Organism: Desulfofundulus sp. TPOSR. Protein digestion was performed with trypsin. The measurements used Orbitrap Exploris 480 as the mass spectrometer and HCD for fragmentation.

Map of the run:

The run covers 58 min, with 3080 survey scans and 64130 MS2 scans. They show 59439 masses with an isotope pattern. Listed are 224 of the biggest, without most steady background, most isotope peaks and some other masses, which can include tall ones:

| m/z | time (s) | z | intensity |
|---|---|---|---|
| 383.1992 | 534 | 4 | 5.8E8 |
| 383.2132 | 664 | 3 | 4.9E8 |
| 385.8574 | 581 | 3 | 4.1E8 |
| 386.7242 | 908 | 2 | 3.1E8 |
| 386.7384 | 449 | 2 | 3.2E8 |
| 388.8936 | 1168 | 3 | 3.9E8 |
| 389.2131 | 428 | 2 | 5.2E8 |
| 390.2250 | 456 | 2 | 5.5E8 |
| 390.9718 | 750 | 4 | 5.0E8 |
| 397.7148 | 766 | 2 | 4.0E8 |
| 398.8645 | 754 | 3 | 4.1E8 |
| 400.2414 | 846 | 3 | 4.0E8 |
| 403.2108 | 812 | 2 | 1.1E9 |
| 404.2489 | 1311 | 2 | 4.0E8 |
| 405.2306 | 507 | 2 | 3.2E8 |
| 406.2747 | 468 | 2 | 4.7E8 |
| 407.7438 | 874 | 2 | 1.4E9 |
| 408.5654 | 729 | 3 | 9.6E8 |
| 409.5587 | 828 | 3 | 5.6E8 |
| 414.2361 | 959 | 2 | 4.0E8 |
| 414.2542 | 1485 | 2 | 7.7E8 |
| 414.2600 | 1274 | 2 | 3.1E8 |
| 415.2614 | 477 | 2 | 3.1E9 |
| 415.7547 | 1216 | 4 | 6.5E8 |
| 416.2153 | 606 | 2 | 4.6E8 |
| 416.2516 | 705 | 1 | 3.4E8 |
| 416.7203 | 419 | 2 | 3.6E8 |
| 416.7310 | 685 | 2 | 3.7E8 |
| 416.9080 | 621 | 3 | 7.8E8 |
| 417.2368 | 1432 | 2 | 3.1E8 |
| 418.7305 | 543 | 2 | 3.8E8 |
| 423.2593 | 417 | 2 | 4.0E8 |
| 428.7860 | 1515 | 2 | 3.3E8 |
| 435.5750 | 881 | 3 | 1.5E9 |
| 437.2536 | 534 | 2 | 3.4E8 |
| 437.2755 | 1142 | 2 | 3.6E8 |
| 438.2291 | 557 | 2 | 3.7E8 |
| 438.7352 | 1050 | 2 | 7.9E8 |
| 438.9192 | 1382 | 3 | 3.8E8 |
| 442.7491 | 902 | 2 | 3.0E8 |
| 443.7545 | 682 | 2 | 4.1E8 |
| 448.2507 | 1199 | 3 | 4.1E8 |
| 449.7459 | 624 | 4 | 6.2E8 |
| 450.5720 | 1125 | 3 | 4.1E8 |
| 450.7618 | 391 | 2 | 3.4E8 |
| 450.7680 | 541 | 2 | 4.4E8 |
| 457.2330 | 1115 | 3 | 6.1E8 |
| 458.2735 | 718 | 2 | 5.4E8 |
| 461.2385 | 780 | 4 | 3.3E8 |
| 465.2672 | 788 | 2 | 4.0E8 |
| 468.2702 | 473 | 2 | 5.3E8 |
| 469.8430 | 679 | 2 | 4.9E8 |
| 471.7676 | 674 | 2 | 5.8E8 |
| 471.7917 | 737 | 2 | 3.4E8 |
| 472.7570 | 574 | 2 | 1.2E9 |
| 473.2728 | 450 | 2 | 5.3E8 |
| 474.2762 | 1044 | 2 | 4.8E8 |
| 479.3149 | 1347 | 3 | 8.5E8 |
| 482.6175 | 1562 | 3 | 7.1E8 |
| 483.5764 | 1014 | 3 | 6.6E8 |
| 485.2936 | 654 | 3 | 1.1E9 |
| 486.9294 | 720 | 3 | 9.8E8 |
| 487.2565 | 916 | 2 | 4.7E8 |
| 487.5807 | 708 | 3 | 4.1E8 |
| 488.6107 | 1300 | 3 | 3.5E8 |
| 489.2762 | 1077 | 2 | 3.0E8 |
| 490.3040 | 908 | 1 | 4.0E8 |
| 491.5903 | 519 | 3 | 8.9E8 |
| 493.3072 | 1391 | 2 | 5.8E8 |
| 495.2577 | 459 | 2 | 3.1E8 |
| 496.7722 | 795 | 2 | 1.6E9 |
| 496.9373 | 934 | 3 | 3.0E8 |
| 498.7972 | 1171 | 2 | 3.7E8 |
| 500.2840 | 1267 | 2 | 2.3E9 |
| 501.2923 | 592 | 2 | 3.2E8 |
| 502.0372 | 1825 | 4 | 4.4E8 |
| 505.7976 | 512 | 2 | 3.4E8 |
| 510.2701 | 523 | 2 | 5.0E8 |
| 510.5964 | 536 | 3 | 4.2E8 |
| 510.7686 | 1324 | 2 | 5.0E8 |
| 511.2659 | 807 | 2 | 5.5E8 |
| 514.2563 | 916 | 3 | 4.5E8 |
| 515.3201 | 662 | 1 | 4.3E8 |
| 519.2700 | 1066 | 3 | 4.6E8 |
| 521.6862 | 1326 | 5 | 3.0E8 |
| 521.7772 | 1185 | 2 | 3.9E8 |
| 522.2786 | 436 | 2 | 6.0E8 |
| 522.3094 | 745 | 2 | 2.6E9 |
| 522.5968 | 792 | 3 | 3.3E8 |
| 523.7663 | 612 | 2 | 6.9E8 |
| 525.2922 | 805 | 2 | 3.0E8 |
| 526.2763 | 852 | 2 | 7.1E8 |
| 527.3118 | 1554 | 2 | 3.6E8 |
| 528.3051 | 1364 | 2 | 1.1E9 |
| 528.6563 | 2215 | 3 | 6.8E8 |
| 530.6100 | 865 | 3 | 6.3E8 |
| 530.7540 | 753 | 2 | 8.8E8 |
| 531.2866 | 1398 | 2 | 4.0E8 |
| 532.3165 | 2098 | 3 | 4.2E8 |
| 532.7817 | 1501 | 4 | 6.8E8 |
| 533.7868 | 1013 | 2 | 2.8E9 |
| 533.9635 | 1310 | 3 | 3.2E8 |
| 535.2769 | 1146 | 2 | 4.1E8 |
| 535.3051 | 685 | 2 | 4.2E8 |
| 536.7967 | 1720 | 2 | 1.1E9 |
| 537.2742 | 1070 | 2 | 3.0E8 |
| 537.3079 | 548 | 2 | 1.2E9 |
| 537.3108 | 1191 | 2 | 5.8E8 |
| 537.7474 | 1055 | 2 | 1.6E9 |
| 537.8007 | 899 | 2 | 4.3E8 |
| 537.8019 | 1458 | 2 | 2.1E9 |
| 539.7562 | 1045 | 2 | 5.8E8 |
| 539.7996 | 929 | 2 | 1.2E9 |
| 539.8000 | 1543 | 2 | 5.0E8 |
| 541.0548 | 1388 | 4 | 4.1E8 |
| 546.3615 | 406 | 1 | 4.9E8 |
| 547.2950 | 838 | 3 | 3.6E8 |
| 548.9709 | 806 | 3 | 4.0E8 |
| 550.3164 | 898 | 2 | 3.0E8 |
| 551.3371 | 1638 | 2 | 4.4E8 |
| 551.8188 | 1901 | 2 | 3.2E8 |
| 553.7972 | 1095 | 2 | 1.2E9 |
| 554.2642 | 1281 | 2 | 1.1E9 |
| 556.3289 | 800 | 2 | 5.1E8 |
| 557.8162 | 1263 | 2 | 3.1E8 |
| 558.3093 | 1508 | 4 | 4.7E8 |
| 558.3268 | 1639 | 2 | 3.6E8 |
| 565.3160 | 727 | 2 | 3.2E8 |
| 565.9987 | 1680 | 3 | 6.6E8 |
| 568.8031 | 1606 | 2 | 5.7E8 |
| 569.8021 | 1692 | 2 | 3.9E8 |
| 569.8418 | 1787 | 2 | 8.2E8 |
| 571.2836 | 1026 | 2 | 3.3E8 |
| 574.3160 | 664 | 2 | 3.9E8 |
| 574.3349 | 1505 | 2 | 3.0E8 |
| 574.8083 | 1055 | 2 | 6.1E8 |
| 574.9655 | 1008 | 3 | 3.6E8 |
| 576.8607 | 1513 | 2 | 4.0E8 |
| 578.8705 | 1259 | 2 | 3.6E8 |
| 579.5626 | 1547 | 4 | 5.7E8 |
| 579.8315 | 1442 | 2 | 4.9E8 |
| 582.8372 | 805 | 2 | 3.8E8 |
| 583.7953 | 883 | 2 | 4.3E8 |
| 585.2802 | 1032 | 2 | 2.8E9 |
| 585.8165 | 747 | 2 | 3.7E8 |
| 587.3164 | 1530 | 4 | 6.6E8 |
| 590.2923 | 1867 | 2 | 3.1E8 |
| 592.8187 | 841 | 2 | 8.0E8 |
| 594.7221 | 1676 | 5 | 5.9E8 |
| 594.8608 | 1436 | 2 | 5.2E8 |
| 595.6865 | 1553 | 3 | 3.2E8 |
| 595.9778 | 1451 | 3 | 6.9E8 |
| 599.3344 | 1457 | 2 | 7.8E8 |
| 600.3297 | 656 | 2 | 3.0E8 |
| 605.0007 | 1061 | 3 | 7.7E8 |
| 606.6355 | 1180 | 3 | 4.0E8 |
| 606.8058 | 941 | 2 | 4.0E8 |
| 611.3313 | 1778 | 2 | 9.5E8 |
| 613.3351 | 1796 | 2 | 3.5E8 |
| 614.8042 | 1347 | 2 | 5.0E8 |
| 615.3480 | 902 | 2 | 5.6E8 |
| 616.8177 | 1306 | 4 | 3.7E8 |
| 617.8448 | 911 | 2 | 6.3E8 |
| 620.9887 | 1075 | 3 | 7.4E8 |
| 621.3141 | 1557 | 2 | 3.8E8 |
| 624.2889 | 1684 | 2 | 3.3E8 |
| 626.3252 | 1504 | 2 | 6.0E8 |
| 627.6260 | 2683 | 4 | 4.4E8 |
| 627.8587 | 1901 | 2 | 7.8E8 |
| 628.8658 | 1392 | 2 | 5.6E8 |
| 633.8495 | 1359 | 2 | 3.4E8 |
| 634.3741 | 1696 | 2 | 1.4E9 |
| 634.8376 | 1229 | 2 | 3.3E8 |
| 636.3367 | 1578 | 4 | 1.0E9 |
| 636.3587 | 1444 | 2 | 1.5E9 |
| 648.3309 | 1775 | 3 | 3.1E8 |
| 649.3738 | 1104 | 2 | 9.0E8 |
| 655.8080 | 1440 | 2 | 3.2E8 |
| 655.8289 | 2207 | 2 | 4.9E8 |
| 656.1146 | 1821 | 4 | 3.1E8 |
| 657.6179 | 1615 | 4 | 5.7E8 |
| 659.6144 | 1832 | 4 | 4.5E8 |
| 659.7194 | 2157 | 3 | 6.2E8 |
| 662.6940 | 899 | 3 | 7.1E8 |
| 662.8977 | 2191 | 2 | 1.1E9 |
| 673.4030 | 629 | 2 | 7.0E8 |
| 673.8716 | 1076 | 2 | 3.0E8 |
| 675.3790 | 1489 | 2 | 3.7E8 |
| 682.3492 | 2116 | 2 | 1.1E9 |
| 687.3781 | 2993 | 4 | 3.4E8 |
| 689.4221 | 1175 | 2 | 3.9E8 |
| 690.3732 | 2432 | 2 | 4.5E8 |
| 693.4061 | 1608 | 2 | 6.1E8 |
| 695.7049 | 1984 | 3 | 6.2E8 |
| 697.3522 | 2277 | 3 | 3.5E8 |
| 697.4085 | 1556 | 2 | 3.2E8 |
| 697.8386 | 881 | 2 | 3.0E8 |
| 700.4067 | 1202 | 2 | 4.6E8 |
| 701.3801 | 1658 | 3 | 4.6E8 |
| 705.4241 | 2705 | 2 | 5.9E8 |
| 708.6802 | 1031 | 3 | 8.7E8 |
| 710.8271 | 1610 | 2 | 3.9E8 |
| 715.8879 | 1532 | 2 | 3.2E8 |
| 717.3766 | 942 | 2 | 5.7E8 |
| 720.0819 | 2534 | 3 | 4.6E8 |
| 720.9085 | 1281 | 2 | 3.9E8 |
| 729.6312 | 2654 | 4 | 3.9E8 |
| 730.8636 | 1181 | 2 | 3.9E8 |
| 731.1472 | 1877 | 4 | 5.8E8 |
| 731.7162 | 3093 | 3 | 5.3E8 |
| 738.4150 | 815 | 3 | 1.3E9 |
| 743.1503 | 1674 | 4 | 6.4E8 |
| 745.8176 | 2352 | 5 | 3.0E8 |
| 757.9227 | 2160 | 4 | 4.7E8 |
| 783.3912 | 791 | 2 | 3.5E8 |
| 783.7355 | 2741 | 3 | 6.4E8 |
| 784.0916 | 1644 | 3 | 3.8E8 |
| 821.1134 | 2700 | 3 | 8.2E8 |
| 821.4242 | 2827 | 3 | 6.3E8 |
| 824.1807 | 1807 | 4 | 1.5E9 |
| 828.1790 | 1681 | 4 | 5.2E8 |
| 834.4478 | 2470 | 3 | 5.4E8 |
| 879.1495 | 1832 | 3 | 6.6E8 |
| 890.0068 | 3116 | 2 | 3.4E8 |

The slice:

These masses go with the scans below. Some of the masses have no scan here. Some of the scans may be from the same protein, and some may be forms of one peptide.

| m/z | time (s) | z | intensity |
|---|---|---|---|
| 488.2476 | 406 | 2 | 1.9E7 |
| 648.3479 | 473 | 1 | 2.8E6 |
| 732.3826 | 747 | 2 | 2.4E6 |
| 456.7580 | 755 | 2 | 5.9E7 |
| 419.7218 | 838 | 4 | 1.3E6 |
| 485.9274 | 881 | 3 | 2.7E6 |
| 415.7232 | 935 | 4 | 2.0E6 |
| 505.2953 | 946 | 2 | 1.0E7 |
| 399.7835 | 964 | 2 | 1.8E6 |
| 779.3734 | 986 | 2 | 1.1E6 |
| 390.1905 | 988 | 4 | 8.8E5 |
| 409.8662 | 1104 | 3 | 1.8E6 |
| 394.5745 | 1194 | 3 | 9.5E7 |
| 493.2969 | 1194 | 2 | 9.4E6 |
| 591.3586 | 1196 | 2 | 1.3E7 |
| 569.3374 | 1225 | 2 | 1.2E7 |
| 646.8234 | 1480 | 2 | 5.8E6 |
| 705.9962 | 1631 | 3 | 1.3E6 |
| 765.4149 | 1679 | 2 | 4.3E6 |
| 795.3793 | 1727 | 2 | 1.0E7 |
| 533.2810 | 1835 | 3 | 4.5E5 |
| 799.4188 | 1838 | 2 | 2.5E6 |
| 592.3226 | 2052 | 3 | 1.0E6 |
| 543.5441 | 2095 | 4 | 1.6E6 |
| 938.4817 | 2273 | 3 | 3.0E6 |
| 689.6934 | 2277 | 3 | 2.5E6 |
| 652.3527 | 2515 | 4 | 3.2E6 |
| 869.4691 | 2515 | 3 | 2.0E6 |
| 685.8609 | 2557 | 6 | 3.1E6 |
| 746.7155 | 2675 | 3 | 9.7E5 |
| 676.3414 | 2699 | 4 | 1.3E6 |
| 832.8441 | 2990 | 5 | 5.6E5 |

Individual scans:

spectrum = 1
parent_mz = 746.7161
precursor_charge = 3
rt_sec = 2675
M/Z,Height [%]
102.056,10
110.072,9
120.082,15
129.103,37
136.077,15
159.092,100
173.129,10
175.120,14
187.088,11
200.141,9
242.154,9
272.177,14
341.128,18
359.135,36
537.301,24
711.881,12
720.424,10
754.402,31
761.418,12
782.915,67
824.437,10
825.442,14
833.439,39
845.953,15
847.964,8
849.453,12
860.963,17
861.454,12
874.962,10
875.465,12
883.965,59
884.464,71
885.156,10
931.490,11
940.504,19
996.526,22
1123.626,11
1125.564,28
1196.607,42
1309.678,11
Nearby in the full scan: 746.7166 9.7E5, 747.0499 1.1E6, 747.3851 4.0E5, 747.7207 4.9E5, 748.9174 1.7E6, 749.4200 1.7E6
Candidate: GDWLTTGPTLAEFEKQFAAR
Assignment confidence: confident, 99%
Other contenders: none found
Protein: UDP-4-amino-4,6-dideoxy-N-acetyl-beta-L-altrosamine transaminase (SAMN02745219_01592, A0A1M6FXZ9, Desulfofundulus thermosubterraneus)
Fragment ions:
y1 175.12
y6 720.42
y7 849.45
y8 996.53
y9 1125.56
y10 1196.61
y11 1309.68
y13^2 754.40
y14^2 782.92
y15^2 833.44
y16^2 883.97
y17^2 940.50
b3 359.14
y15-18^2 824.44
y16-18^2 874.96
y17-18^2 931.49
b3-18 341.13
immonium E 102.06
immonium F 120.08
immonium W 159.09
y16-18^2 isotope 875.47
y16^2 isotope 884.46

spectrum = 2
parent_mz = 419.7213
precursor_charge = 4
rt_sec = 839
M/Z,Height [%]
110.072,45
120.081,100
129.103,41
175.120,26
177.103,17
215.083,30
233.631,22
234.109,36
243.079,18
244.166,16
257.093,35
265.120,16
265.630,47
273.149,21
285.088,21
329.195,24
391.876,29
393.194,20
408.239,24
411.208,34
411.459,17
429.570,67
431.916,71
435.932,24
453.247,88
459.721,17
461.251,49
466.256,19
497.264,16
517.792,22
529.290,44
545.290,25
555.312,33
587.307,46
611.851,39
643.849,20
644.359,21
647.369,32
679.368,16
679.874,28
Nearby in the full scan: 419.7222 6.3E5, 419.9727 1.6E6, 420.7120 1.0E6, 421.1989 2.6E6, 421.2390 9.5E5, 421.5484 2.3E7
Candidate: NGFALVRPPGHHAM(+15.99)R
Assignment confidence: confident, 98%
Other contenders: none found
Protein: Acetoin utilization deacetylase AcuC (SAMN02745219_00449, A0A1M6BMN4, Desulfofundulus thermosubterraneus)
Fragment ions:
y1 175.12
y3 393.19
y4^2 265.63
y8^2 459.72
y10^2 587.31
y10^3 391.88
y11^2 643.85
y11^3 429.57
y12^2 679.37
y12^3 453.25
y3-64 329.20
y4-64 466.26
y4-64^2 233.63
y10-64^2 555.31
y11-64^2 611.85
y12-64^2 647.37
internal RPPG 408.24
immonium H 110.07
immonium F 120.08

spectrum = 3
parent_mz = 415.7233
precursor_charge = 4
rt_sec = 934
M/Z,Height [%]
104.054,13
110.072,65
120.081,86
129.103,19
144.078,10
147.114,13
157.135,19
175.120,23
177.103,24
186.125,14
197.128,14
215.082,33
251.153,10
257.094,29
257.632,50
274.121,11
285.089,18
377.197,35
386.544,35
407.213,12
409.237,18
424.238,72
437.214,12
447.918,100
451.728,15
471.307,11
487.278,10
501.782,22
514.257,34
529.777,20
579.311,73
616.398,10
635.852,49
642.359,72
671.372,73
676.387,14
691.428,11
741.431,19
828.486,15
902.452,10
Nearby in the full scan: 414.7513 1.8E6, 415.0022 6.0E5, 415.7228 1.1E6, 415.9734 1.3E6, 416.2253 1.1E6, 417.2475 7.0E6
Against scan 2, the neutral mass is about 15.99 Da lighter. Recurring here: that scan's y1. Shifted by that mass, divided by the ion's charge: scan 2's y3 to 377.20, y4^2 to 257.63, y8^2 to 451.73, y10^2 to 579.31, y10^3 to 386.54.
Candidate: NGFALVRPPGHHAMR
Assignment confidence: confident, 99%
Other contenders: none found
Protein: Acetoin utilization deacetylase AcuC (SAMN02745219_00449, A0A1M6BMN4, Desulfofundulus thermosubterraneus)
Fragment ions:
y1 175.12
y3 377.20
y4 514.26
y4^2 257.63
y8 902.45
y8^2 451.73
y9^2 529.78
y10^2 579.31
y10^3 386.54
y11^2 635.85
y11^3 424.24
y12^2 671.37
y12^3 447.92
a2 144.08
immonium M 104.05
immonium H 110.07
immonium F 120.08

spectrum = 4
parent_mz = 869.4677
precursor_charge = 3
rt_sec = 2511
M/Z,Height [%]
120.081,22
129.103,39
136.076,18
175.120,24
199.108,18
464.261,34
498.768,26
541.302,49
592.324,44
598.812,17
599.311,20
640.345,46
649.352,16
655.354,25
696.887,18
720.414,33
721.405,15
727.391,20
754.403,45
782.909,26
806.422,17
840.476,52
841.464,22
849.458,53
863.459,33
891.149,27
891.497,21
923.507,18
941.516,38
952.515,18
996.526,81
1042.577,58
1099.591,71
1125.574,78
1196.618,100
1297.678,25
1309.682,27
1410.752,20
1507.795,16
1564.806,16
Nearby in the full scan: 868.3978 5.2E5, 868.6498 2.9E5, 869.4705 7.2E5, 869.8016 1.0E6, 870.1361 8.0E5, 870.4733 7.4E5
Relative to scan 1, this peptide measures about 368.25 Da heavier. The peaks in common include that scan's y6, y7, y8, y9, y10, y11, y13^2 and y14^2. Moved by the same mass: scan 1's b3 to 727.39 (b6 here).
Candidate: VLRGDWLTTGPTLAEFEKQFAAR
Assignment confidence: confident, 99%
Other contenders: none found
Protein: UDP-4-amino-4,6-dideoxy-N-acetyl-beta-L-altrosamine transaminase (SAMN02745219_01592, A0A1M6FXZ9, Desulfofundulus thermosubterraneus)
Fragment ions:
y1 175.12
y4 464.26
y5 592.32
y6 720.41
y7 849.46
y8 996.53
y8^2 498.77
y9 1125.57
y10 1196.62
y10^2 598.81
y11 1309.68
y11^2 655.35
y13 1507.80
y13^2 754.40
y14 1564.81
y14^2 782.91
b5 541.30
b6 727.39
b7 840.48
b8 941.52
b9 1042.58
b10 1099.59
b12 1297.68
b12^2 649.35
b13 1410.75
b8-18 923.51
b12-18^2 640.35
b13-18^2 696.89
parent-18^3 863.46
internal PT 199.11
immonium F 120.08
y10^2 isotope 599.31

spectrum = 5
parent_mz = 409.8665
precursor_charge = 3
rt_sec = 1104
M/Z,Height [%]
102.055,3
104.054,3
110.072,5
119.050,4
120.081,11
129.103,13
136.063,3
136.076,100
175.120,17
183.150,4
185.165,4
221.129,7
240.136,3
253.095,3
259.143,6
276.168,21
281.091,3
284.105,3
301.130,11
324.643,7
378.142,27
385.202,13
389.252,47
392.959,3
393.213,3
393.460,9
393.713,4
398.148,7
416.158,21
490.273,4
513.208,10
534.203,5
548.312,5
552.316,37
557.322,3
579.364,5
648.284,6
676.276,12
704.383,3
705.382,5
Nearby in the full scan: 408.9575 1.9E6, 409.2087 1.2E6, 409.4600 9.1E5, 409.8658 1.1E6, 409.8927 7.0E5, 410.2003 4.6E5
Candidate: YHDPYYLTR
Assignment confidence: confident, 99%
Other contenders: none found
Protein: 4Fe-4S dicluster domain-containing protein (SAMN02745219_00970, A0A1M6DMA9, Desulfofundulus thermosubterraneus)
Fragment ions:
y1 175.12
y2 276.17
y3 389.25
y4 552.32
b2 301.13
b3 416.16
b4 513.21
b5 676.28
y2-17 259.14
b3-18 398.15
a5 648.28
internal HD 253.10
immonium H 110.07
immonium Y 136.08

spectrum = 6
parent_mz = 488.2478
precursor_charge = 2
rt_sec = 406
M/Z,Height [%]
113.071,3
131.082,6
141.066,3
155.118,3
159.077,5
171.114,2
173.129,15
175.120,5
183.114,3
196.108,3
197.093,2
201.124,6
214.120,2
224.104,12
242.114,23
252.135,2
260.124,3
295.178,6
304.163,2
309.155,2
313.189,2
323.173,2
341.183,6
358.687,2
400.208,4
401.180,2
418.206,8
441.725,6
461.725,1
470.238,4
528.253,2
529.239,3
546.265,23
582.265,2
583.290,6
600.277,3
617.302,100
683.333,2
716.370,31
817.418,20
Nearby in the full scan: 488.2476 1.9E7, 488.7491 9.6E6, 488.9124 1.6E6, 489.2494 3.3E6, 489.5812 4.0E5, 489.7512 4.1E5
Candidate: GTTVAQNER
Assignment confidence: confident, 99%
Other contenders: none found
Protein: Radical SAM superfamily enzyme YgiQ, UPF0313 family (SAMN02745219_03348, A0A1M6M6W0, Desulfofundulus thermosubterraneus)
Fragment ions:
y1 175.12
y2 304.16
y3 418.21
y4 546.27
y5 617.30
y5^2 309.16
y6 716.37
y6^2 358.69
y7 817.42
b2 159.08
b3 260.12
y3-17 401.18
y4-18 528.25
y4-17 529.24
y5-17 600.28
y7-18^2 400.21
b2-18 141.07
b3-18 242.11
b4-18 341.18
a2 131.08
internal VA 171.11
internal TV-28 173.13
internal TV-18 183.11
internal TV 201.12

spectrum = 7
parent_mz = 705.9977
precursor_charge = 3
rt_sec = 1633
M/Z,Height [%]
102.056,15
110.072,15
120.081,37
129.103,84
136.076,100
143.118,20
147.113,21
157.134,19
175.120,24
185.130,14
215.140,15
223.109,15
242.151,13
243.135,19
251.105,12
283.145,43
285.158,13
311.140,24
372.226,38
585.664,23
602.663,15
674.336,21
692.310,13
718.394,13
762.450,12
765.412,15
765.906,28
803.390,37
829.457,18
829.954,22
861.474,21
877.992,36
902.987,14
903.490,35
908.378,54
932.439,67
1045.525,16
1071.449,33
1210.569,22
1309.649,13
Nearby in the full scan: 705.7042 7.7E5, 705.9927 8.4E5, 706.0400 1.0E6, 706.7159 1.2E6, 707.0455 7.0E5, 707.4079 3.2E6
Candidate: HIYYDTDYIEEEQLER
Assignment confidence: fairly confident, 90%
Other contenders: none found
Protein: Acetoin utilization deacetylase AcuC (SAMN02745219_00449, A0A1M6BMN4, Desulfofundulus thermosubterraneus)
Fragment ions:
y1 175.12
y5 674.34
y6 803.39
y7 932.44
y8 1045.53
b5 692.31
b7 908.38
b8 1071.45
immonium E 102.06
immonium H 110.07
immonium Y 136.08

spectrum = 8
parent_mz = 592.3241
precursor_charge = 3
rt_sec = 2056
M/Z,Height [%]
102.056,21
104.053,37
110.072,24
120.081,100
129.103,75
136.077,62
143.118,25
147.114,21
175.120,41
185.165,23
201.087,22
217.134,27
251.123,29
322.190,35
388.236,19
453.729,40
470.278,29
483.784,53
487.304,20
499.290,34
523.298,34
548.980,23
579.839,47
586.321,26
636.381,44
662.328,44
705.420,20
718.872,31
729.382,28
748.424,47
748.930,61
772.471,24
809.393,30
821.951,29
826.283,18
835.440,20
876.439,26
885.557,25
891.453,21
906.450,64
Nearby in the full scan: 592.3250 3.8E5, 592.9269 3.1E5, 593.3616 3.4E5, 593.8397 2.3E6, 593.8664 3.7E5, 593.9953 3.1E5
Candidate: MFSHLLPEFLVERR with an M+1 precursor
Assignment confidence: fairly confident, 90%
Other contenders: none found
Protein: glutamate synthase (NADPH) (SAMN02745219_02639, A0A1M6JKX7, Desulfofundulus thermosubterraneus)
Fragment ions:
y1 175.12
y8^2 523.30
y9^2 579.84
y10^2 636.38
y11^3 470.28
y12^2 748.42
y12^3 499.29
y13^2 821.95
b6 729.38
a2 251.12
parent-17^3 586.32
immonium E 102.06
immonium M 104.05
immonium H 110.07
immonium F 120.08
y12^2 isotope 748.93

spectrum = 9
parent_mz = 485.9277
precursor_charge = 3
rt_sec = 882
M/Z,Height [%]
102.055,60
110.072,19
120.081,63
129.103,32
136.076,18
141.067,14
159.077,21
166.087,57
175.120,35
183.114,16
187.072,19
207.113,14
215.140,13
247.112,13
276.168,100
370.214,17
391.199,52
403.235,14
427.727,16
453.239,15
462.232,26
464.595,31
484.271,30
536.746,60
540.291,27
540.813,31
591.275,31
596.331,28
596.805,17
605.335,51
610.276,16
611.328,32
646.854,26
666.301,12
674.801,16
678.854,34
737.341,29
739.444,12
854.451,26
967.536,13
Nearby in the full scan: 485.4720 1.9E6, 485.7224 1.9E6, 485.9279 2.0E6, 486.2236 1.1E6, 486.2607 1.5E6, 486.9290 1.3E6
Candidate: VM(+15.99)ELLDKAHVER
Assignment confidence: confident, 99%
Other contenders: none found
Protein: Hydroxylamine reductase (hcp, A0A1M6IQ41, Desulfofundulus thermosubterraneus)
Fragment ions:
y1 175.12
y3 403.24
y4 540.29
y5 611.33
y6^2 370.21
y7 854.45
y7^2 427.73
y8 967.54
y8^2 484.27
y9^2 540.81
y10^2 605.34
y11^2 678.85
b2 247.11
y10-18^2 596.33
y11-64^2 646.85
b2-64 183.11
parent-64^3 464.60
immonium E 102.06
immonium H 110.07

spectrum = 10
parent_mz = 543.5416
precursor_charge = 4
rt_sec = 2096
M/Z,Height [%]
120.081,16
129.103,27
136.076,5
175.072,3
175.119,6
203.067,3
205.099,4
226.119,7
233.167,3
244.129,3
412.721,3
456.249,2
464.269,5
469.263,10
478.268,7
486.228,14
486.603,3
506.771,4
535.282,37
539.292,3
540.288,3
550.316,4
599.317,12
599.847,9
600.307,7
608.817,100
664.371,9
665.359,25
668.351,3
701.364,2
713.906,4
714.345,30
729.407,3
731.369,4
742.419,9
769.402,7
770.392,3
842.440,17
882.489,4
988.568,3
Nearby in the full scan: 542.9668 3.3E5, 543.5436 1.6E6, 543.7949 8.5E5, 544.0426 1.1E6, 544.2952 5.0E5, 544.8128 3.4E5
Candidate: DRVDLDKIFGTGTFFQRR
Assignment confidence: confident, 99%
Other contenders: none found
Protein: Acetoin utilization deacetylase AcuC (SAMN02745219_00449, A0A1M6BMN4, Desulfofundulus thermosubterraneus)
Fragment ions:
y1 175.12
y7^2 456.25
y8^2 506.77
y9^2 535.28
y10^2 608.82
y11^2 665.36
y12^2 729.41
y12^3 486.60
b4 486.23
b5 599.32
b6 714.35
b7 842.44
b8^2 478.27
y10-17^2 600.31
b7-18^2 412.72
b8-18^2 469.26
internal FG 205.10
internal DK 244.13
immonium F 120.08

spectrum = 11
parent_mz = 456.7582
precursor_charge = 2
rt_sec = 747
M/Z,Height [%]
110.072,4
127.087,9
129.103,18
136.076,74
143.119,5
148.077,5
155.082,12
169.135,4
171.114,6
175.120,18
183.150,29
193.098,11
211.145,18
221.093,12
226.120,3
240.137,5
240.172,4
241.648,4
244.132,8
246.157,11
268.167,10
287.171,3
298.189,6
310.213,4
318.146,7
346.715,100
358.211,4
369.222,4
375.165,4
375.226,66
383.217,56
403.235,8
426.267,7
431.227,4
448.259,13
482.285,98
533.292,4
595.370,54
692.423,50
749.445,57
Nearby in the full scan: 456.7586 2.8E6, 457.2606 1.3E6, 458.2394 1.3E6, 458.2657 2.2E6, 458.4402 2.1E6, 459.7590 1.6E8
Candidate: YGPLVHAR
Assignment confidence: confident, 99%
Other contenders: none found
Protein: (4Fe-4S)-binding protein (GFC01_16710, A0A6N7IWK0, Desulfofundulus thermobenzoicus)
Fragment ions:
y1 175.12
y2 246.16
y3 383.22
y4 482.29
y4^2 241.65
y5 595.37
y5^2 298.19
y6 692.42
y6^2 346.72
y7 749.45
y7^2 375.23
b2 221.09
b3 318.15
b4 431.23
a2 193.10
a4 403.24
internal GP-28 127.09
internal GP 155.08
internal PL-28 183.15
internal PL 211.15
internal GPL 268.17
internal PLV 310.21
immonium H 110.07
immonium Y 136.08

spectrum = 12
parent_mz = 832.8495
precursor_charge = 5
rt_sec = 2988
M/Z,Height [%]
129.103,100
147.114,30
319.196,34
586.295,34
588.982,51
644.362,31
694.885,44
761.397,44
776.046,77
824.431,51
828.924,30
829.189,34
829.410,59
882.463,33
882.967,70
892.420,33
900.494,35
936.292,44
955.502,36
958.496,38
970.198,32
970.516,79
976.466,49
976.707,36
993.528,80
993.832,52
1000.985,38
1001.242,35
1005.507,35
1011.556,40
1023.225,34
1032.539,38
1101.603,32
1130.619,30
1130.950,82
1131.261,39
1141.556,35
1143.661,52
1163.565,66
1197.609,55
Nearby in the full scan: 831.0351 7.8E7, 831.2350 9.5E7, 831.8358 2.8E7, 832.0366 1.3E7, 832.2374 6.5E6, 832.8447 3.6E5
Candidate: no peptide assigned

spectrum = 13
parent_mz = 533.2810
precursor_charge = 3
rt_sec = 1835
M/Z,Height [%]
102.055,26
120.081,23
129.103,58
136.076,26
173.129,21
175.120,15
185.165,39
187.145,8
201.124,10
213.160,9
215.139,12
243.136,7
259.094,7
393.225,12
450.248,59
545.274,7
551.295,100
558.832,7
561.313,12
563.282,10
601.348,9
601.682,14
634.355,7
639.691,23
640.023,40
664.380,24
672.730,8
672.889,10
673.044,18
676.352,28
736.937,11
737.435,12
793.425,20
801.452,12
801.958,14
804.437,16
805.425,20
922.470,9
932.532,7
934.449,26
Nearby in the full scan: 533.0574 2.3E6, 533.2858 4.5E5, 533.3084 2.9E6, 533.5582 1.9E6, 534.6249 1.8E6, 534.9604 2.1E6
Candidate: FKGETIEEITGFAR
Assignment confidence: confident, 99%
Other contenders: none found
Protein: Anthranilate phosphoribosyltransferase (trpD, A0A1M6HGI6, Desulfofundulus thermosubterraneus)
Fragment ions:
y1 175.12
y3 393.23
y4 450.25
y5 551.30
y6 664.38
y7 793.43
y8 922.47
b5 563.28
b7 805.43
b8 934.45
b5-18 545.27
internal TI-28 187.15
internal TI 215.14
internal IE 243.14
internal EE 259.09
immonium E 102.06
immonium F 120.08

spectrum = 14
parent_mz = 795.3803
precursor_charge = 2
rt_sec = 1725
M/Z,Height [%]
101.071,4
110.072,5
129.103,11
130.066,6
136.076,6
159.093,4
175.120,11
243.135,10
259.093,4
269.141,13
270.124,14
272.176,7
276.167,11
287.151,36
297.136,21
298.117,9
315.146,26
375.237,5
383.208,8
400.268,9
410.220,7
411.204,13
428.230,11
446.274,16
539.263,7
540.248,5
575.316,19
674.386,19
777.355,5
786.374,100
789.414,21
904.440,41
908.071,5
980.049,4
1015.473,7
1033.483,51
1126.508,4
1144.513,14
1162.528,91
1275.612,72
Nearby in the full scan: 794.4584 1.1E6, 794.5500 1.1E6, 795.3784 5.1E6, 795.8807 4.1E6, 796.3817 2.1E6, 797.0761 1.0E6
Candidate: QWIEEDDVEAVTR
Assignment confidence: confident, 99%
Other contenders: none found
Protein: UDP-4-amino-4,6-dideoxy-N-acetyl-beta-L-altrosamine transaminase (SAMN02745219_01592, A0A1M6FXZ9, Desulfofundulus thermosubterraneus)
Fragment ions:
y1 175.12
y2 276.17
y3 375.24
y4 446.27
y5 575.32
y6 674.39
y7 789.41
y8 904.44
y9 1033.48
y10 1162.53
y11 1275.61
b2 315.15
b3 428.23
y9-18 1015.47
y10-18 1144.51
b2-18 297.14
b2-17 298.12
b3-18 410.22
b3-17 411.20
b4-18 539.26
b4-17 540.25
a1 101.07
a2 287.15
parent-18^2 786.37
internal IE 243.14
internal EE 259.09
immonium W 159.09

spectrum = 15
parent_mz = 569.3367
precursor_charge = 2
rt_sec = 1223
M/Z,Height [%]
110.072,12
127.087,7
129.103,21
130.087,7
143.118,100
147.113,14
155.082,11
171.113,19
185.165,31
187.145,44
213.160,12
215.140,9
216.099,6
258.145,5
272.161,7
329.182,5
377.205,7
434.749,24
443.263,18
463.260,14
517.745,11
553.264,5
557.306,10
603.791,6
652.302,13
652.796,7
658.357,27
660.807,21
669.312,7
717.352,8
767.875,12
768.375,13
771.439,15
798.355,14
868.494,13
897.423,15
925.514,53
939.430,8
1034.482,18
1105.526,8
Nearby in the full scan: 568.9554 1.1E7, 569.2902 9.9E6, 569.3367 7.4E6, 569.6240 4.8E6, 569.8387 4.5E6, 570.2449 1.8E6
Candidate: VLGPLTNPAGAK
Assignment confidence: confident, 99%
Other contenders: none found
Protein: Anthranilate phosphoribosyltransferase (trpD, A0A1M6HGI6, Desulfofundulus thermosubterraneus)
Fragment ions:
y1 147.11
y5 443.26
y6 557.31
y7 658.36
y8 771.44
y9 868.49
y9^2 434.75
y10 925.51
y10^2 463.26
b2 213.16
y1-18 129.10
y1-17 130.09
y3-17 258.15
y4-17 329.18
a2 185.17

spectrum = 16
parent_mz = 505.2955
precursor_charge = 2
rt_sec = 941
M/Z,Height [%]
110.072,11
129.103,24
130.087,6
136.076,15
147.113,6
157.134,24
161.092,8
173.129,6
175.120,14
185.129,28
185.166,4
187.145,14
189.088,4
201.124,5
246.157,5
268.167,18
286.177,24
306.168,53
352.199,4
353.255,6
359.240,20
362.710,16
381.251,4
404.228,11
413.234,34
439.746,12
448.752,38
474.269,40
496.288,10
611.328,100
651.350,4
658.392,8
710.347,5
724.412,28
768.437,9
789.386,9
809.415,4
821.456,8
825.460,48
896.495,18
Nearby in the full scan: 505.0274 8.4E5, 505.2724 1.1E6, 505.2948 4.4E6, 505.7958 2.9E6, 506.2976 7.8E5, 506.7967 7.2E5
Candidate: LATIHDIAR
Assignment confidence: confident, 99%
Other contenders: none found
Protein: Acetoin utilization deacetylase AcuC (SAMN02745219_00449, A0A1M6BMN4, Desulfofundulus thermosubterraneus)
Fragment ions:
y1 175.12
y2 246.16
y3 359.24
y4 474.27
y5 611.33
y5^2 306.17
y6 724.41
y6^2 362.71
y7 825.46
y7^2 413.23
y8 896.50
y8^2 448.75
b2 185.13
b3 286.18
b6 651.35
y7-18^2 404.23
y8-18^2 439.75
b3-18 268.17
b4-18 381.25
a2 157.13
parent-18^2 496.29
internal TIH 352.20
immonium H 110.07

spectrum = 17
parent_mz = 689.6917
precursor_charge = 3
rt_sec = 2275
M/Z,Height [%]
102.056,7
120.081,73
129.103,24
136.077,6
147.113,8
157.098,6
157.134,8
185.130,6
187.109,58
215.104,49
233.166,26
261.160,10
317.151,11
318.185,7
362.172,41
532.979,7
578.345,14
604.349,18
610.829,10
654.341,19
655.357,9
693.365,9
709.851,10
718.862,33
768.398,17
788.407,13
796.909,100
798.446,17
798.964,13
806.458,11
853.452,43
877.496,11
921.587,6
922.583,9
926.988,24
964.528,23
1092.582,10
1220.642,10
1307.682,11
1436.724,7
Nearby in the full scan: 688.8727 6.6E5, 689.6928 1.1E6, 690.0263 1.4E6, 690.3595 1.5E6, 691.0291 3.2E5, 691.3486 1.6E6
Candidate: DVFLGVESGAQSALDRFQK
Assignment confidence: confident, 99%
Other contenders: none found
Protein: Radical SAM superfamily enzyme YgiQ, UPF0313 family (SAMN02745219_03348, A0A1M6M6W0, Desulfofundulus thermosubterraneus)
Fragment ions:
y1 147.11
y4 578.35
y5 693.37
y6 806.46
y7 877.50
y8 964.53
y9 1092.58
y11 1220.64
y11^2 610.83
y12 1307.68
y12^2 654.34
y13 1436.72
y13^2 718.86
y14^2 768.40
y15^2 796.91
y16^2 853.45
y17^2 926.99
b2 215.10
b3 362.17
y1-18 129.10
y13-18^2 709.85
y15-17^2 788.41
a2 187.11
internal GV 157.10
internal AL-28 157.13
internal AL 185.13
internal FL-28 233.17
internal FL 261.16
internal FLG 318.19
immonium E 102.06
immonium F 120.08

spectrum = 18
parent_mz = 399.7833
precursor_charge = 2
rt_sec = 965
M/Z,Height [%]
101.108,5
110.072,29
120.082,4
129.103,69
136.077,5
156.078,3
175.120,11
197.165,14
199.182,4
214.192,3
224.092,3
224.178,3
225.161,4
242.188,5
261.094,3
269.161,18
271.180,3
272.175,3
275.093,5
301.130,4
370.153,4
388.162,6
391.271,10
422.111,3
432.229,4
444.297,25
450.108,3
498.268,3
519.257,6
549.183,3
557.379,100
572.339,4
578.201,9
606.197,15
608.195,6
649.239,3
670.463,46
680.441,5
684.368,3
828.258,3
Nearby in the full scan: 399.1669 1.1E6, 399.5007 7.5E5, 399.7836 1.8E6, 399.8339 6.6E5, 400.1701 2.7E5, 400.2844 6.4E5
Candidate: KILGVIR
Assignment confidence: leaning, 75%
Other contenders: none found
Protein: histidine kinase (SAMN02745219_00661, A0A1M6CFJ7, Desulfofundulus thermosubterraneus), if the peptide is right
Fragment ions:
y1 175.12
y4 444.30
y5 557.38
y6 670.46
b2 242.19
y2-17 271.18
b2-18 224.18
b2-17 225.16
a1 101.11
a2 214.19
parent-17^2 391.27

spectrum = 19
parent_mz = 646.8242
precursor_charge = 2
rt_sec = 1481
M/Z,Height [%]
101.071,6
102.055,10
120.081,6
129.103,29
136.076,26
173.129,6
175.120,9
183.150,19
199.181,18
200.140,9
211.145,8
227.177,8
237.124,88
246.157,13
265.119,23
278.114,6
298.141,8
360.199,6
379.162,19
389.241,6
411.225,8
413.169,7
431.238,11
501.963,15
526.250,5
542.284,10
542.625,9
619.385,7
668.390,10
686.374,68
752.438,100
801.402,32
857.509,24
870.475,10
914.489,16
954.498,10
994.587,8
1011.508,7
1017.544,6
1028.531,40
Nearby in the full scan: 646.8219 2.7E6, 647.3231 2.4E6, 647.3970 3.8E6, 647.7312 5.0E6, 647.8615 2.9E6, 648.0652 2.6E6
Candidate: TYNIDPAEIEK
Assignment confidence: confident, 99%
Other contenders: none found
Protein: UDP-4-amino-4,6-dideoxy-N-acetyl-beta-L-altrosamine transaminase (SAMN02745219_01592, A0A1M6FXZ9, Desulfofundulus thermosubterraneus)
Fragment ions:
y3 389.24
y6 686.37
y7 801.40
y8 914.49
y9 1028.53
b2 265.12
b3 379.16
y1-18 129.10
y9-17 1011.51
a2 237.12
internal YN 278.11
internal PAE 298.14
internal PAEI 411.23
internal DPAE 413.17
immonium E 102.06
immonium Y 136.08

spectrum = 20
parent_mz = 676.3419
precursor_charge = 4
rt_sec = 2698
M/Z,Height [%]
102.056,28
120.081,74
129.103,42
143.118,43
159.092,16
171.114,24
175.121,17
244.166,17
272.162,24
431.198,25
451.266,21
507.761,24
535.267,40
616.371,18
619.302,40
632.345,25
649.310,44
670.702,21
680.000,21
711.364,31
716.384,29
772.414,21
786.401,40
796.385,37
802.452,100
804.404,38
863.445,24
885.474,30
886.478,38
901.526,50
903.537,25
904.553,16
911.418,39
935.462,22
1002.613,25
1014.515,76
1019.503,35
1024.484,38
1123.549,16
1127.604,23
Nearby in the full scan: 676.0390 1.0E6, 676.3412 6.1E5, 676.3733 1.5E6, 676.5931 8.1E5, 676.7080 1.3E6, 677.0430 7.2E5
Candidate: TGLVFFPAFDWAISPTHPEREER
Assignment confidence: fairly confident, 90%
Other contenders: none found
Protein: Acetoin utilization deacetylase AcuC (SAMN02745219_00449, A0A1M6BMN4, Desulfofundulus thermosubterraneus)
Fragment ions:
y1 175.12
y10^2 619.30
y12^2 711.36
y13^2 804.40
y17^2 1019.50
y17^3 680.00
b3 272.16
a3 244.17
internal PAFD 431.20
immonium E 102.06
immonium F 120.08
immonium W 159.09

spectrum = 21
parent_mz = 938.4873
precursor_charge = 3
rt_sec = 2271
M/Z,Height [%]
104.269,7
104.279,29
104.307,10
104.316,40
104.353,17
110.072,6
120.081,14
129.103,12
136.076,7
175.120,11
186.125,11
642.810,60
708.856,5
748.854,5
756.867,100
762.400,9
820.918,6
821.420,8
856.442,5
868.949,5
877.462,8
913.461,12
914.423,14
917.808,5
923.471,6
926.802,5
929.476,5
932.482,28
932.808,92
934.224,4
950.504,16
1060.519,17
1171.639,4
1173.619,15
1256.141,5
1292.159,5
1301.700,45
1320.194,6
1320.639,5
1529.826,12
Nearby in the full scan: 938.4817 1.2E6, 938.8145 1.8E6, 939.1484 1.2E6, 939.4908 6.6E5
Candidate: NVWENRDRVDLDKIFGTGTFFQR
Assignment confidence: fairly confident, 90%
Other contenders: none found
Protein: Acetoin utilization deacetylase AcuC (SAMN02745219_00449, A0A1M6BMN4, Desulfofundulus thermosubterraneus)
Fragment ions:
y1 175.12
y7 856.44
y8 913.46
y9 1060.52
y10 1173.62
y11 1301.70
y12^2 708.86
y13 1529.83
y16^2 950.50
b7 914.42
b10^2 642.81
b12^2 756.87
b13^2 820.92
b14^2 877.46
b21^2 1256.14
y21-17^2 1292.16
b14-17^2 868.95
a2 186.13
parent-18^3 932.48
parent-17^3 932.81
immonium F 120.08
b13^2 isotope 821.42

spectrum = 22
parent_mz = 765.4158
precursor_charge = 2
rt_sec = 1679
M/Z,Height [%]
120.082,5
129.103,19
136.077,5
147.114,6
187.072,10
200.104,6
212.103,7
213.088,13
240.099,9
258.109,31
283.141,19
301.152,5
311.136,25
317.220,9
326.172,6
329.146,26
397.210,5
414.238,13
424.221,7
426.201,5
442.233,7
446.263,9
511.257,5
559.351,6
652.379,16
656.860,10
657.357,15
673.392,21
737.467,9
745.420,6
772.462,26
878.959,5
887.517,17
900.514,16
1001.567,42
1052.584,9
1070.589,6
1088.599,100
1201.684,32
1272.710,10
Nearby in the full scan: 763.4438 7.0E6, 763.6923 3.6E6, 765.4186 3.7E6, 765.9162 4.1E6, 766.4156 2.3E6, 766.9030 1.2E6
Candidate: EGAALSTQVNLEGLK
Assignment confidence: confident, 99%
Other contenders: none found
Protein: 4Fe-4S dicluster domain-containing protein (SAMN02745219_00970, A0A1M6DMA9, Desulfofundulus thermosubterraneus)
Fragment ions:
y1 147.11
y3 317.22
y4 446.26
y5 559.35
y6 673.39
y7 772.46
y8 900.51
y9 1001.57
y10 1088.60
y11 1201.68
y12 1272.71
b2 187.07
b3 258.11
b4 329.15
b5 442.23
y1-18 129.10
y10-18 1070.59
b3-18 240.10
b4-18 311.14
b5-18 424.22
b6-18 511.26
a4 301.15
a5 414.24
internal GAA 200.10

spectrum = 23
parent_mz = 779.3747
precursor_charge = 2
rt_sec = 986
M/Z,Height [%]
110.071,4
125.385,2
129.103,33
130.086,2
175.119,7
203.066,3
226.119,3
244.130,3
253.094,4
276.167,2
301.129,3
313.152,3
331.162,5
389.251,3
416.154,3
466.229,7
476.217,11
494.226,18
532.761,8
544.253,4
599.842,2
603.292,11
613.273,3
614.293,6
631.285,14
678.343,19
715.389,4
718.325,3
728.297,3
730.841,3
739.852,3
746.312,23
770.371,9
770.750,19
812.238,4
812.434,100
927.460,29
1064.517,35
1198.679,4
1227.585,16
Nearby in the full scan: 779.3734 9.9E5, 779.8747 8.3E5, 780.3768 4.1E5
Against scan 5, the neutral mass is about 330.16 Da heavier. The peaks in common include scan 5's y1, y2 and y3. Shifted by that mass: scan 5's b2 to 631.29 (b5 here), b3 to 746.31 (b6 here).
Candidate: SDKYHDPYYLTR
Assignment confidence: confident, 99%
Other contenders: none found
Protein: 4Fe-4S dicluster domain-containing protein (SAMN02745219_00970, A0A1M6DMA9, Desulfofundulus thermosubterraneus)
Fragment ions:
y1 175.12
y2 276.17
y3 389.25
y6 812.43
y7 927.46
y8 1064.52
y8^2 532.76
y9 1227.59
y9^2 614.29
y10^2 678.34
b2 203.07
b3 331.16
b4 494.23
b5 631.29
b6 746.31
b3-18 313.15
b4-18 476.22
b5-18 613.27
b6-18 728.30
a4 466.23
a5 603.29
parent-18^2 770.37
internal DK 244.13
internal HD 253.09
internal YH 301.13
internal DKYH 544.25
immonium H 110.07

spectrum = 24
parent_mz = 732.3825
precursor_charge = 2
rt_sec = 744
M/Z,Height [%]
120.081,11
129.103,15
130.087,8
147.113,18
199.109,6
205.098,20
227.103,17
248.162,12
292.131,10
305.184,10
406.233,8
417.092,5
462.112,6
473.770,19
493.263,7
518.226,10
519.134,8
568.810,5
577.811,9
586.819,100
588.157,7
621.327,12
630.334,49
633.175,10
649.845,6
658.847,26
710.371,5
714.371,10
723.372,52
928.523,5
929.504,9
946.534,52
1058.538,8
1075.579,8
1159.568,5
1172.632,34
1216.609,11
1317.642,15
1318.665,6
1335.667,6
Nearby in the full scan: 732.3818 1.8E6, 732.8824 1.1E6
Candidate: FGSPEPTRVSTGTK
Assignment confidence: confident, 99%
Other contenders: none found
Protein: Hydroxylamine reductase (hcp, A0A1M6IQ41, Desulfofundulus thermosubterraneus)
Fragment ions:
y1 147.11
y2 248.16
y3 305.18
y4 406.23
y5 493.26
y9 946.53
y9^2 473.77
y10 1075.58
y11 1172.63
y11^2 586.82
y12^2 630.33
y13^2 658.85
b2 205.10
b3 292.13
b5 518.23
b10 1058.54
b11 1159.57
b12 1216.61
b13 1317.64
y1-18 129.10
y1-17 130.09
y9-18 928.52
y9-17 929.50
y11-18^2 577.81
y12-18^2 621.33
y13-18^2 649.85
parent-18^2 723.37
internal PT 199.11
internal PE 227.10
immonium F 120.08

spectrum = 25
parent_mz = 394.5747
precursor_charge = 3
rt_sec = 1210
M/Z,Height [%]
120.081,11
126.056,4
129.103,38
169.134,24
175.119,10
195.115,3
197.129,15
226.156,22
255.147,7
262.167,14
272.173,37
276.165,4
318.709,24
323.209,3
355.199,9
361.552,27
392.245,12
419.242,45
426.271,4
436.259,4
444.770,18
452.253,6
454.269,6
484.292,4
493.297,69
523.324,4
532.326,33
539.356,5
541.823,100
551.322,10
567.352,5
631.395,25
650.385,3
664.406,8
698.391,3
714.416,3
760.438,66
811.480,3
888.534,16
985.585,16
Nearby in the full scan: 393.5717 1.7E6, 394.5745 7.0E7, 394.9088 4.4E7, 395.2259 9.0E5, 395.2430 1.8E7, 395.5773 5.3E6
Candidate: VPPKEVLFPR
Assignment confidence: confident, 99%
Other contenders: none found
Protein: 4Fe-4S dicluster domain-containing protein (SAMN02745219_00970, A0A1M6DMA9, Desulfofundulus thermosubterraneus)
Fragment ions:
y1 175.12
y2 272.17
y3 419.24
y4 532.33
y5 631.40
y6 760.44
y7 888.53
y7^2 444.77
y8 985.59
y8^2 493.30
y9^2 541.82
y9^3 361.55
b2 197.13
b5 551.32
b5^2 276.17
b6 650.39
y2-17 255.15
y7-17^2 436.26
y8-18^2 484.29
a2 169.13
a5 523.32
internal PP 195.12
internal PK 226.16
internal PPK 323.21
internal PKE 355.20
internal PPKE 452.25
internal PKEV 454.27
internal PKEVL 567.35
internal PPKEVL 664.41
internal PKEVLF 714.42
immonium F 120.08

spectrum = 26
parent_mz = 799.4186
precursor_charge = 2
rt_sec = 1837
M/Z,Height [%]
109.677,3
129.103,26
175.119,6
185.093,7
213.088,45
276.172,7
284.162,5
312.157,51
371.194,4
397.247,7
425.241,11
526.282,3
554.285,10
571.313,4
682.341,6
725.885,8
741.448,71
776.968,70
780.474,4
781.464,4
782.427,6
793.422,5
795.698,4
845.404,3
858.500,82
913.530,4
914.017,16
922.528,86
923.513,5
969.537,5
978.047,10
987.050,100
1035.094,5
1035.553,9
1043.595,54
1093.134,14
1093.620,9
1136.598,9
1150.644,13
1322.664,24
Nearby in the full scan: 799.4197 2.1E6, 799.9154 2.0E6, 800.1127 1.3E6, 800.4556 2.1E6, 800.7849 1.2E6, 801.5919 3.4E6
Candidate: FKGETIEEITGFAR
Assignment confidence: fairly confident, 90%
Other contenders: none found
Protein: Anthranilate phosphoribosyltransferase (trpD, A0A1M6HGI6, Desulfofundulus thermosubterraneus)
Fragment ions:
y1 175.12
y7 793.42
y9 1035.55
y10 1136.60
y12 1322.66
y13^2 725.89
b2 276.17

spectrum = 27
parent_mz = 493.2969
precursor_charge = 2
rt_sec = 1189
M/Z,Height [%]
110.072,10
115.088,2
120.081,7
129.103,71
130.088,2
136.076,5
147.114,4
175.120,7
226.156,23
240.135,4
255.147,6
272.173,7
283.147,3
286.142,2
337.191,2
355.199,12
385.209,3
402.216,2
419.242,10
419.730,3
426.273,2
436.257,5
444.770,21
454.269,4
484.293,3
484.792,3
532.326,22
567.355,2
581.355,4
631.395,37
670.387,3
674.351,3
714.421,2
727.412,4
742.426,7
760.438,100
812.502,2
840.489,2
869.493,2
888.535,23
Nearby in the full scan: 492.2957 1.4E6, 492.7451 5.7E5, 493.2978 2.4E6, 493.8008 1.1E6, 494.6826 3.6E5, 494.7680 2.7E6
Relative to scan 25, the neutral mass is about 196.12 Da lighter. The two peak together, so the shorter may have broken off the longer in the ion source. Shared peaks include scan 25's y1, y2, y3, y4, y5, y6, y7 and y7^2. Shifted by that mass: that scan's b5 to 355.20 (b3 here), b6 to 454.27 (b4 here).
Candidate: PKEVLFPR
Assignment confidence: confident, 99%
Other contenders: none found
Protein: 4Fe-4S dicluster domain-containing protein (SAMN02745219_00970, A0A1M6DMA9, Desulfofundulus thermosubterraneus)
Fragment ions:
y1 175.12
y2 272.17
y3 419.24
y4 532.33
y5 631.40
y6 760.44
y7 888.54
y7^2 444.77
b2 226.16
b3 355.20
b4 454.27
b5 567.36
b6 714.42
y2-17 255.15
y3-17 402.22
y6-18 742.43
b3-18 337.19
b4-18 436.26
a4 426.27
parent-18^2 484.29
immonium F 120.08
parent-18^2 isotope 484.79

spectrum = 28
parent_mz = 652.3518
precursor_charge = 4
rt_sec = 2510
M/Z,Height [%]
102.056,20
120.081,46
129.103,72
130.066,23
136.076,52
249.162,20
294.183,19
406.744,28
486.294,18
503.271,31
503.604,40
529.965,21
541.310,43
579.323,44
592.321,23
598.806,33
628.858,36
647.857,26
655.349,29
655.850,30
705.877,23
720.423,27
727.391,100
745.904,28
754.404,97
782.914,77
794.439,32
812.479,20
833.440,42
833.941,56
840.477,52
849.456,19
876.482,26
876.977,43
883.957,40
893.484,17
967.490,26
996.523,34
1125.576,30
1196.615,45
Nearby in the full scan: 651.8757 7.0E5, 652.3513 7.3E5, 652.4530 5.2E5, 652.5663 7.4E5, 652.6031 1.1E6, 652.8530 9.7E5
Same neutral mass as scan 4, at another charge and at about the same time. Shared peaks include that scan's y7, y8, y9, y10, y10^2, y11^2, y13^2 and y14^2.
Candidate: VLRGDWLTTGPTLAEFEKQFAAR
Assignment confidence: confident, 99%
Other contenders: none found
Protein: UDP-4-amino-4,6-dideoxy-N-acetyl-beta-L-altrosamine transaminase (SAMN02745219_01592, A0A1M6FXZ9, Desulfofundulus thermosubterraneus)
Fragment ions:
y5 592.32
y6 720.42
y7 849.46
y8 996.52
y9 1125.58
y10 1196.62
y10^2 598.81
y11^2 655.35
y13^2 754.40
y13^3 503.27
y14^2 782.91
y15^2 833.44
y16^2 883.96
b5 541.31
b6 727.39
b7 840.48
b13^2 705.88
a7 812.48
parent-18^4 647.86
immonium E 102.06
immonium F 120.08
y13^3 isotope 503.60
y11^2 isotope 655.85
y15^2 isotope 833.94

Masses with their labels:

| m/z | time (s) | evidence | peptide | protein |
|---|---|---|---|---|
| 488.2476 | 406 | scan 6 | GTTVAQNER | Radical SAM superfamily enzyme YgiQ, UPF0313 family (A0A1M6M6W0) |
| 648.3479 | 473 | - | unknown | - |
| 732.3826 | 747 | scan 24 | FGSPEPTRVSTGTK | hcp |
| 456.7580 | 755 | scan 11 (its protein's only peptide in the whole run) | YGPLVHAR | (4Fe-4S)-binding protein (A0A6N7IWK0) (rests on one peptide) |
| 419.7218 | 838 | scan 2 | NGFALVRPPGHHAM(+15.99)R | Acetoin utilization deacetylase AcuC (A0A1M6BMN4) |
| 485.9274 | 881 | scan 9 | VM(+15.99)ELLDKAHVER | hcp |
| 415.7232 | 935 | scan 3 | NGFALVRPPGHHAMR | Acetoin utilization deacetylase AcuC (A0A1M6BMN4) |
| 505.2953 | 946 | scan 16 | LATIHDIAR | Acetoin utilization deacetylase AcuC (A0A1M6BMN4) |
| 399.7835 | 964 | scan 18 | KILGVIR (uncertain) | histidine kinase (A0A1M6CFJ7), if the peptide is right |
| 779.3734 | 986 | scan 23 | SDKYHDPYYLTR | 4Fe-4S dicluster domain-containing protein (A0A1M6DMA9) |
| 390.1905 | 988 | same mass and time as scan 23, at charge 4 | SDKYHDPYYLTR | 4Fe-4S dicluster domain-containing protein (A0A1M6DMA9) |
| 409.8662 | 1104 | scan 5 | YHDPYYLTR | 4Fe-4S dicluster domain-containing protein (A0A1M6DMA9) |
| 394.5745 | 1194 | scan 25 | VPPKEVLFPR | 4Fe-4S dicluster domain-containing protein (A0A1M6DMA9) |
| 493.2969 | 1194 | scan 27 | PKEVLFPR | 4Fe-4S dicluster domain-containing protein (A0A1M6DMA9) |
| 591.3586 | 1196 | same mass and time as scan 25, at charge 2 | VPPKEVLFPR | 4Fe-4S dicluster domain-containing protein (A0A1M6DMA9) |
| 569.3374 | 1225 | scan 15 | VLGPLTNPAGAK | trpD |
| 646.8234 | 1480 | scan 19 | TYNIDPAEIEK | UDP-4-amino-4,6-dideoxy-N-acetyl-beta-L-altrosamine transaminase (A0A1M6FXZ9) |
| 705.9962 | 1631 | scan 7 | HIYYDTDYIEEEQLER | Acetoin utilization deacetylase AcuC (A0A1M6BMN4) |
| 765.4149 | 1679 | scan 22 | EGAALSTQVNLEGLK | 4Fe-4S dicluster domain-containing protein (A0A1M6DMA9) |
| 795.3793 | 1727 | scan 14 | QWIEEDDVEAVTR | UDP-4-amino-4,6-dideoxy-N-acetyl-beta-L-altrosamine transaminase (A0A1M6FXZ9) |
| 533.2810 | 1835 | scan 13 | FKGETIEEITGFAR | trpD |
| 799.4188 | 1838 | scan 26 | FKGETIEEITGFAR | trpD |
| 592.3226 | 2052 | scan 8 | MFSHLLPEFLVERR with an M+1 precursor | glutamate synthase (NADPH) (A0A1M6JKX7) |
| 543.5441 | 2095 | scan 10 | DRVDLDKIFGTGTFFQRR | Acetoin utilization deacetylase AcuC (A0A1M6BMN4) |
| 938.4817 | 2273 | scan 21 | NVWENRDRVDLDKIFGTGTFFQR | Acetoin utilization deacetylase AcuC (A0A1M6BMN4) |
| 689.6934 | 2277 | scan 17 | DVFLGVESGAQSALDRFQK | Radical SAM superfamily enzyme YgiQ, UPF0313 family (A0A1M6M6W0) |
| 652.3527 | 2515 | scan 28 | VLRGDWLTTGPTLAEFEKQFAAR | UDP-4-amino-4,6-dideoxy-N-acetyl-beta-L-altrosamine transaminase (A0A1M6FXZ9) |
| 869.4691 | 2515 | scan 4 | VLRGDWLTTGPTLAEFEKQFAAR | UDP-4-amino-4,6-dideoxy-N-acetyl-beta-L-altrosamine transaminase (A0A1M6FXZ9) |
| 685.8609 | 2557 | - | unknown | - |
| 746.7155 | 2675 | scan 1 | GDWLTTGPTLAEFEKQFAAR | UDP-4-amino-4,6-dideoxy-N-acetyl-beta-L-altrosamine transaminase (A0A1M6FXZ9) |
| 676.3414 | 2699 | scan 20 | TGLVFFPAFDWAISPTHPEREER | Acetoin utilization deacetylase AcuC (A0A1M6BMN4) |
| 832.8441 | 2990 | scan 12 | unknown | - |

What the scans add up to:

- Scans 1, 4, 14, 19 and 28: 4 peptides of UDP-4-amino-4,6-dideoxy-N-acetyl-beta-L-altrosamine transaminase (SAMN02745219_01592, A0A1M6FXZ9, Desulfofundulus thermosubterraneus). These scans cover residues 31-66 and 127-137 of its 411 residues.
- Scans 2, 3, 7, 10, 16, 20 and 21: 6 peptides of Acetoin utilization deacetylase AcuC (SAMN02745219_00449, A0A1M6BMN4, Desulfofundulus thermosubterraneus). These scans cover residues 6-28, 54-62, 99-113, 326-349 and 351-366 of its 456 residues.
- Scans 5, 22, 23, 25 and 27: 5 peptides of 4Fe-4S dicluster domain-containing protein (SAMN02745219_00970, A0A1M6DMA9, Desulfofundulus thermosubterraneus). These scans cover residues 52-61, 108-119 and 197-211 of its 341 residues.
- Scans 6 and 17: 2 peptides of Radical SAM superfamily enzyme YgiQ, UPF0313 family (SAMN02745219_03348, A0A1M6M6W0, Desulfofundulus thermosubterraneus). These scans cover residues 306-333 of its 533 residues.
- Scans 9 and 24: 2 peptides of Hydroxylamine reductase (hcp, A0A1M6IQ41, Desulfofundulus thermosubterraneus). These scans cover residues 94-119 of its 428 residues.
- Scans 13, 15 and 26: 2 peptides of Anthranilate phosphoribosyltransferase (trpD, A0A1M6HGI6, Desulfofundulus thermosubterraneus). These scans cover residues 46-59 and 177-188 of its 344 residues.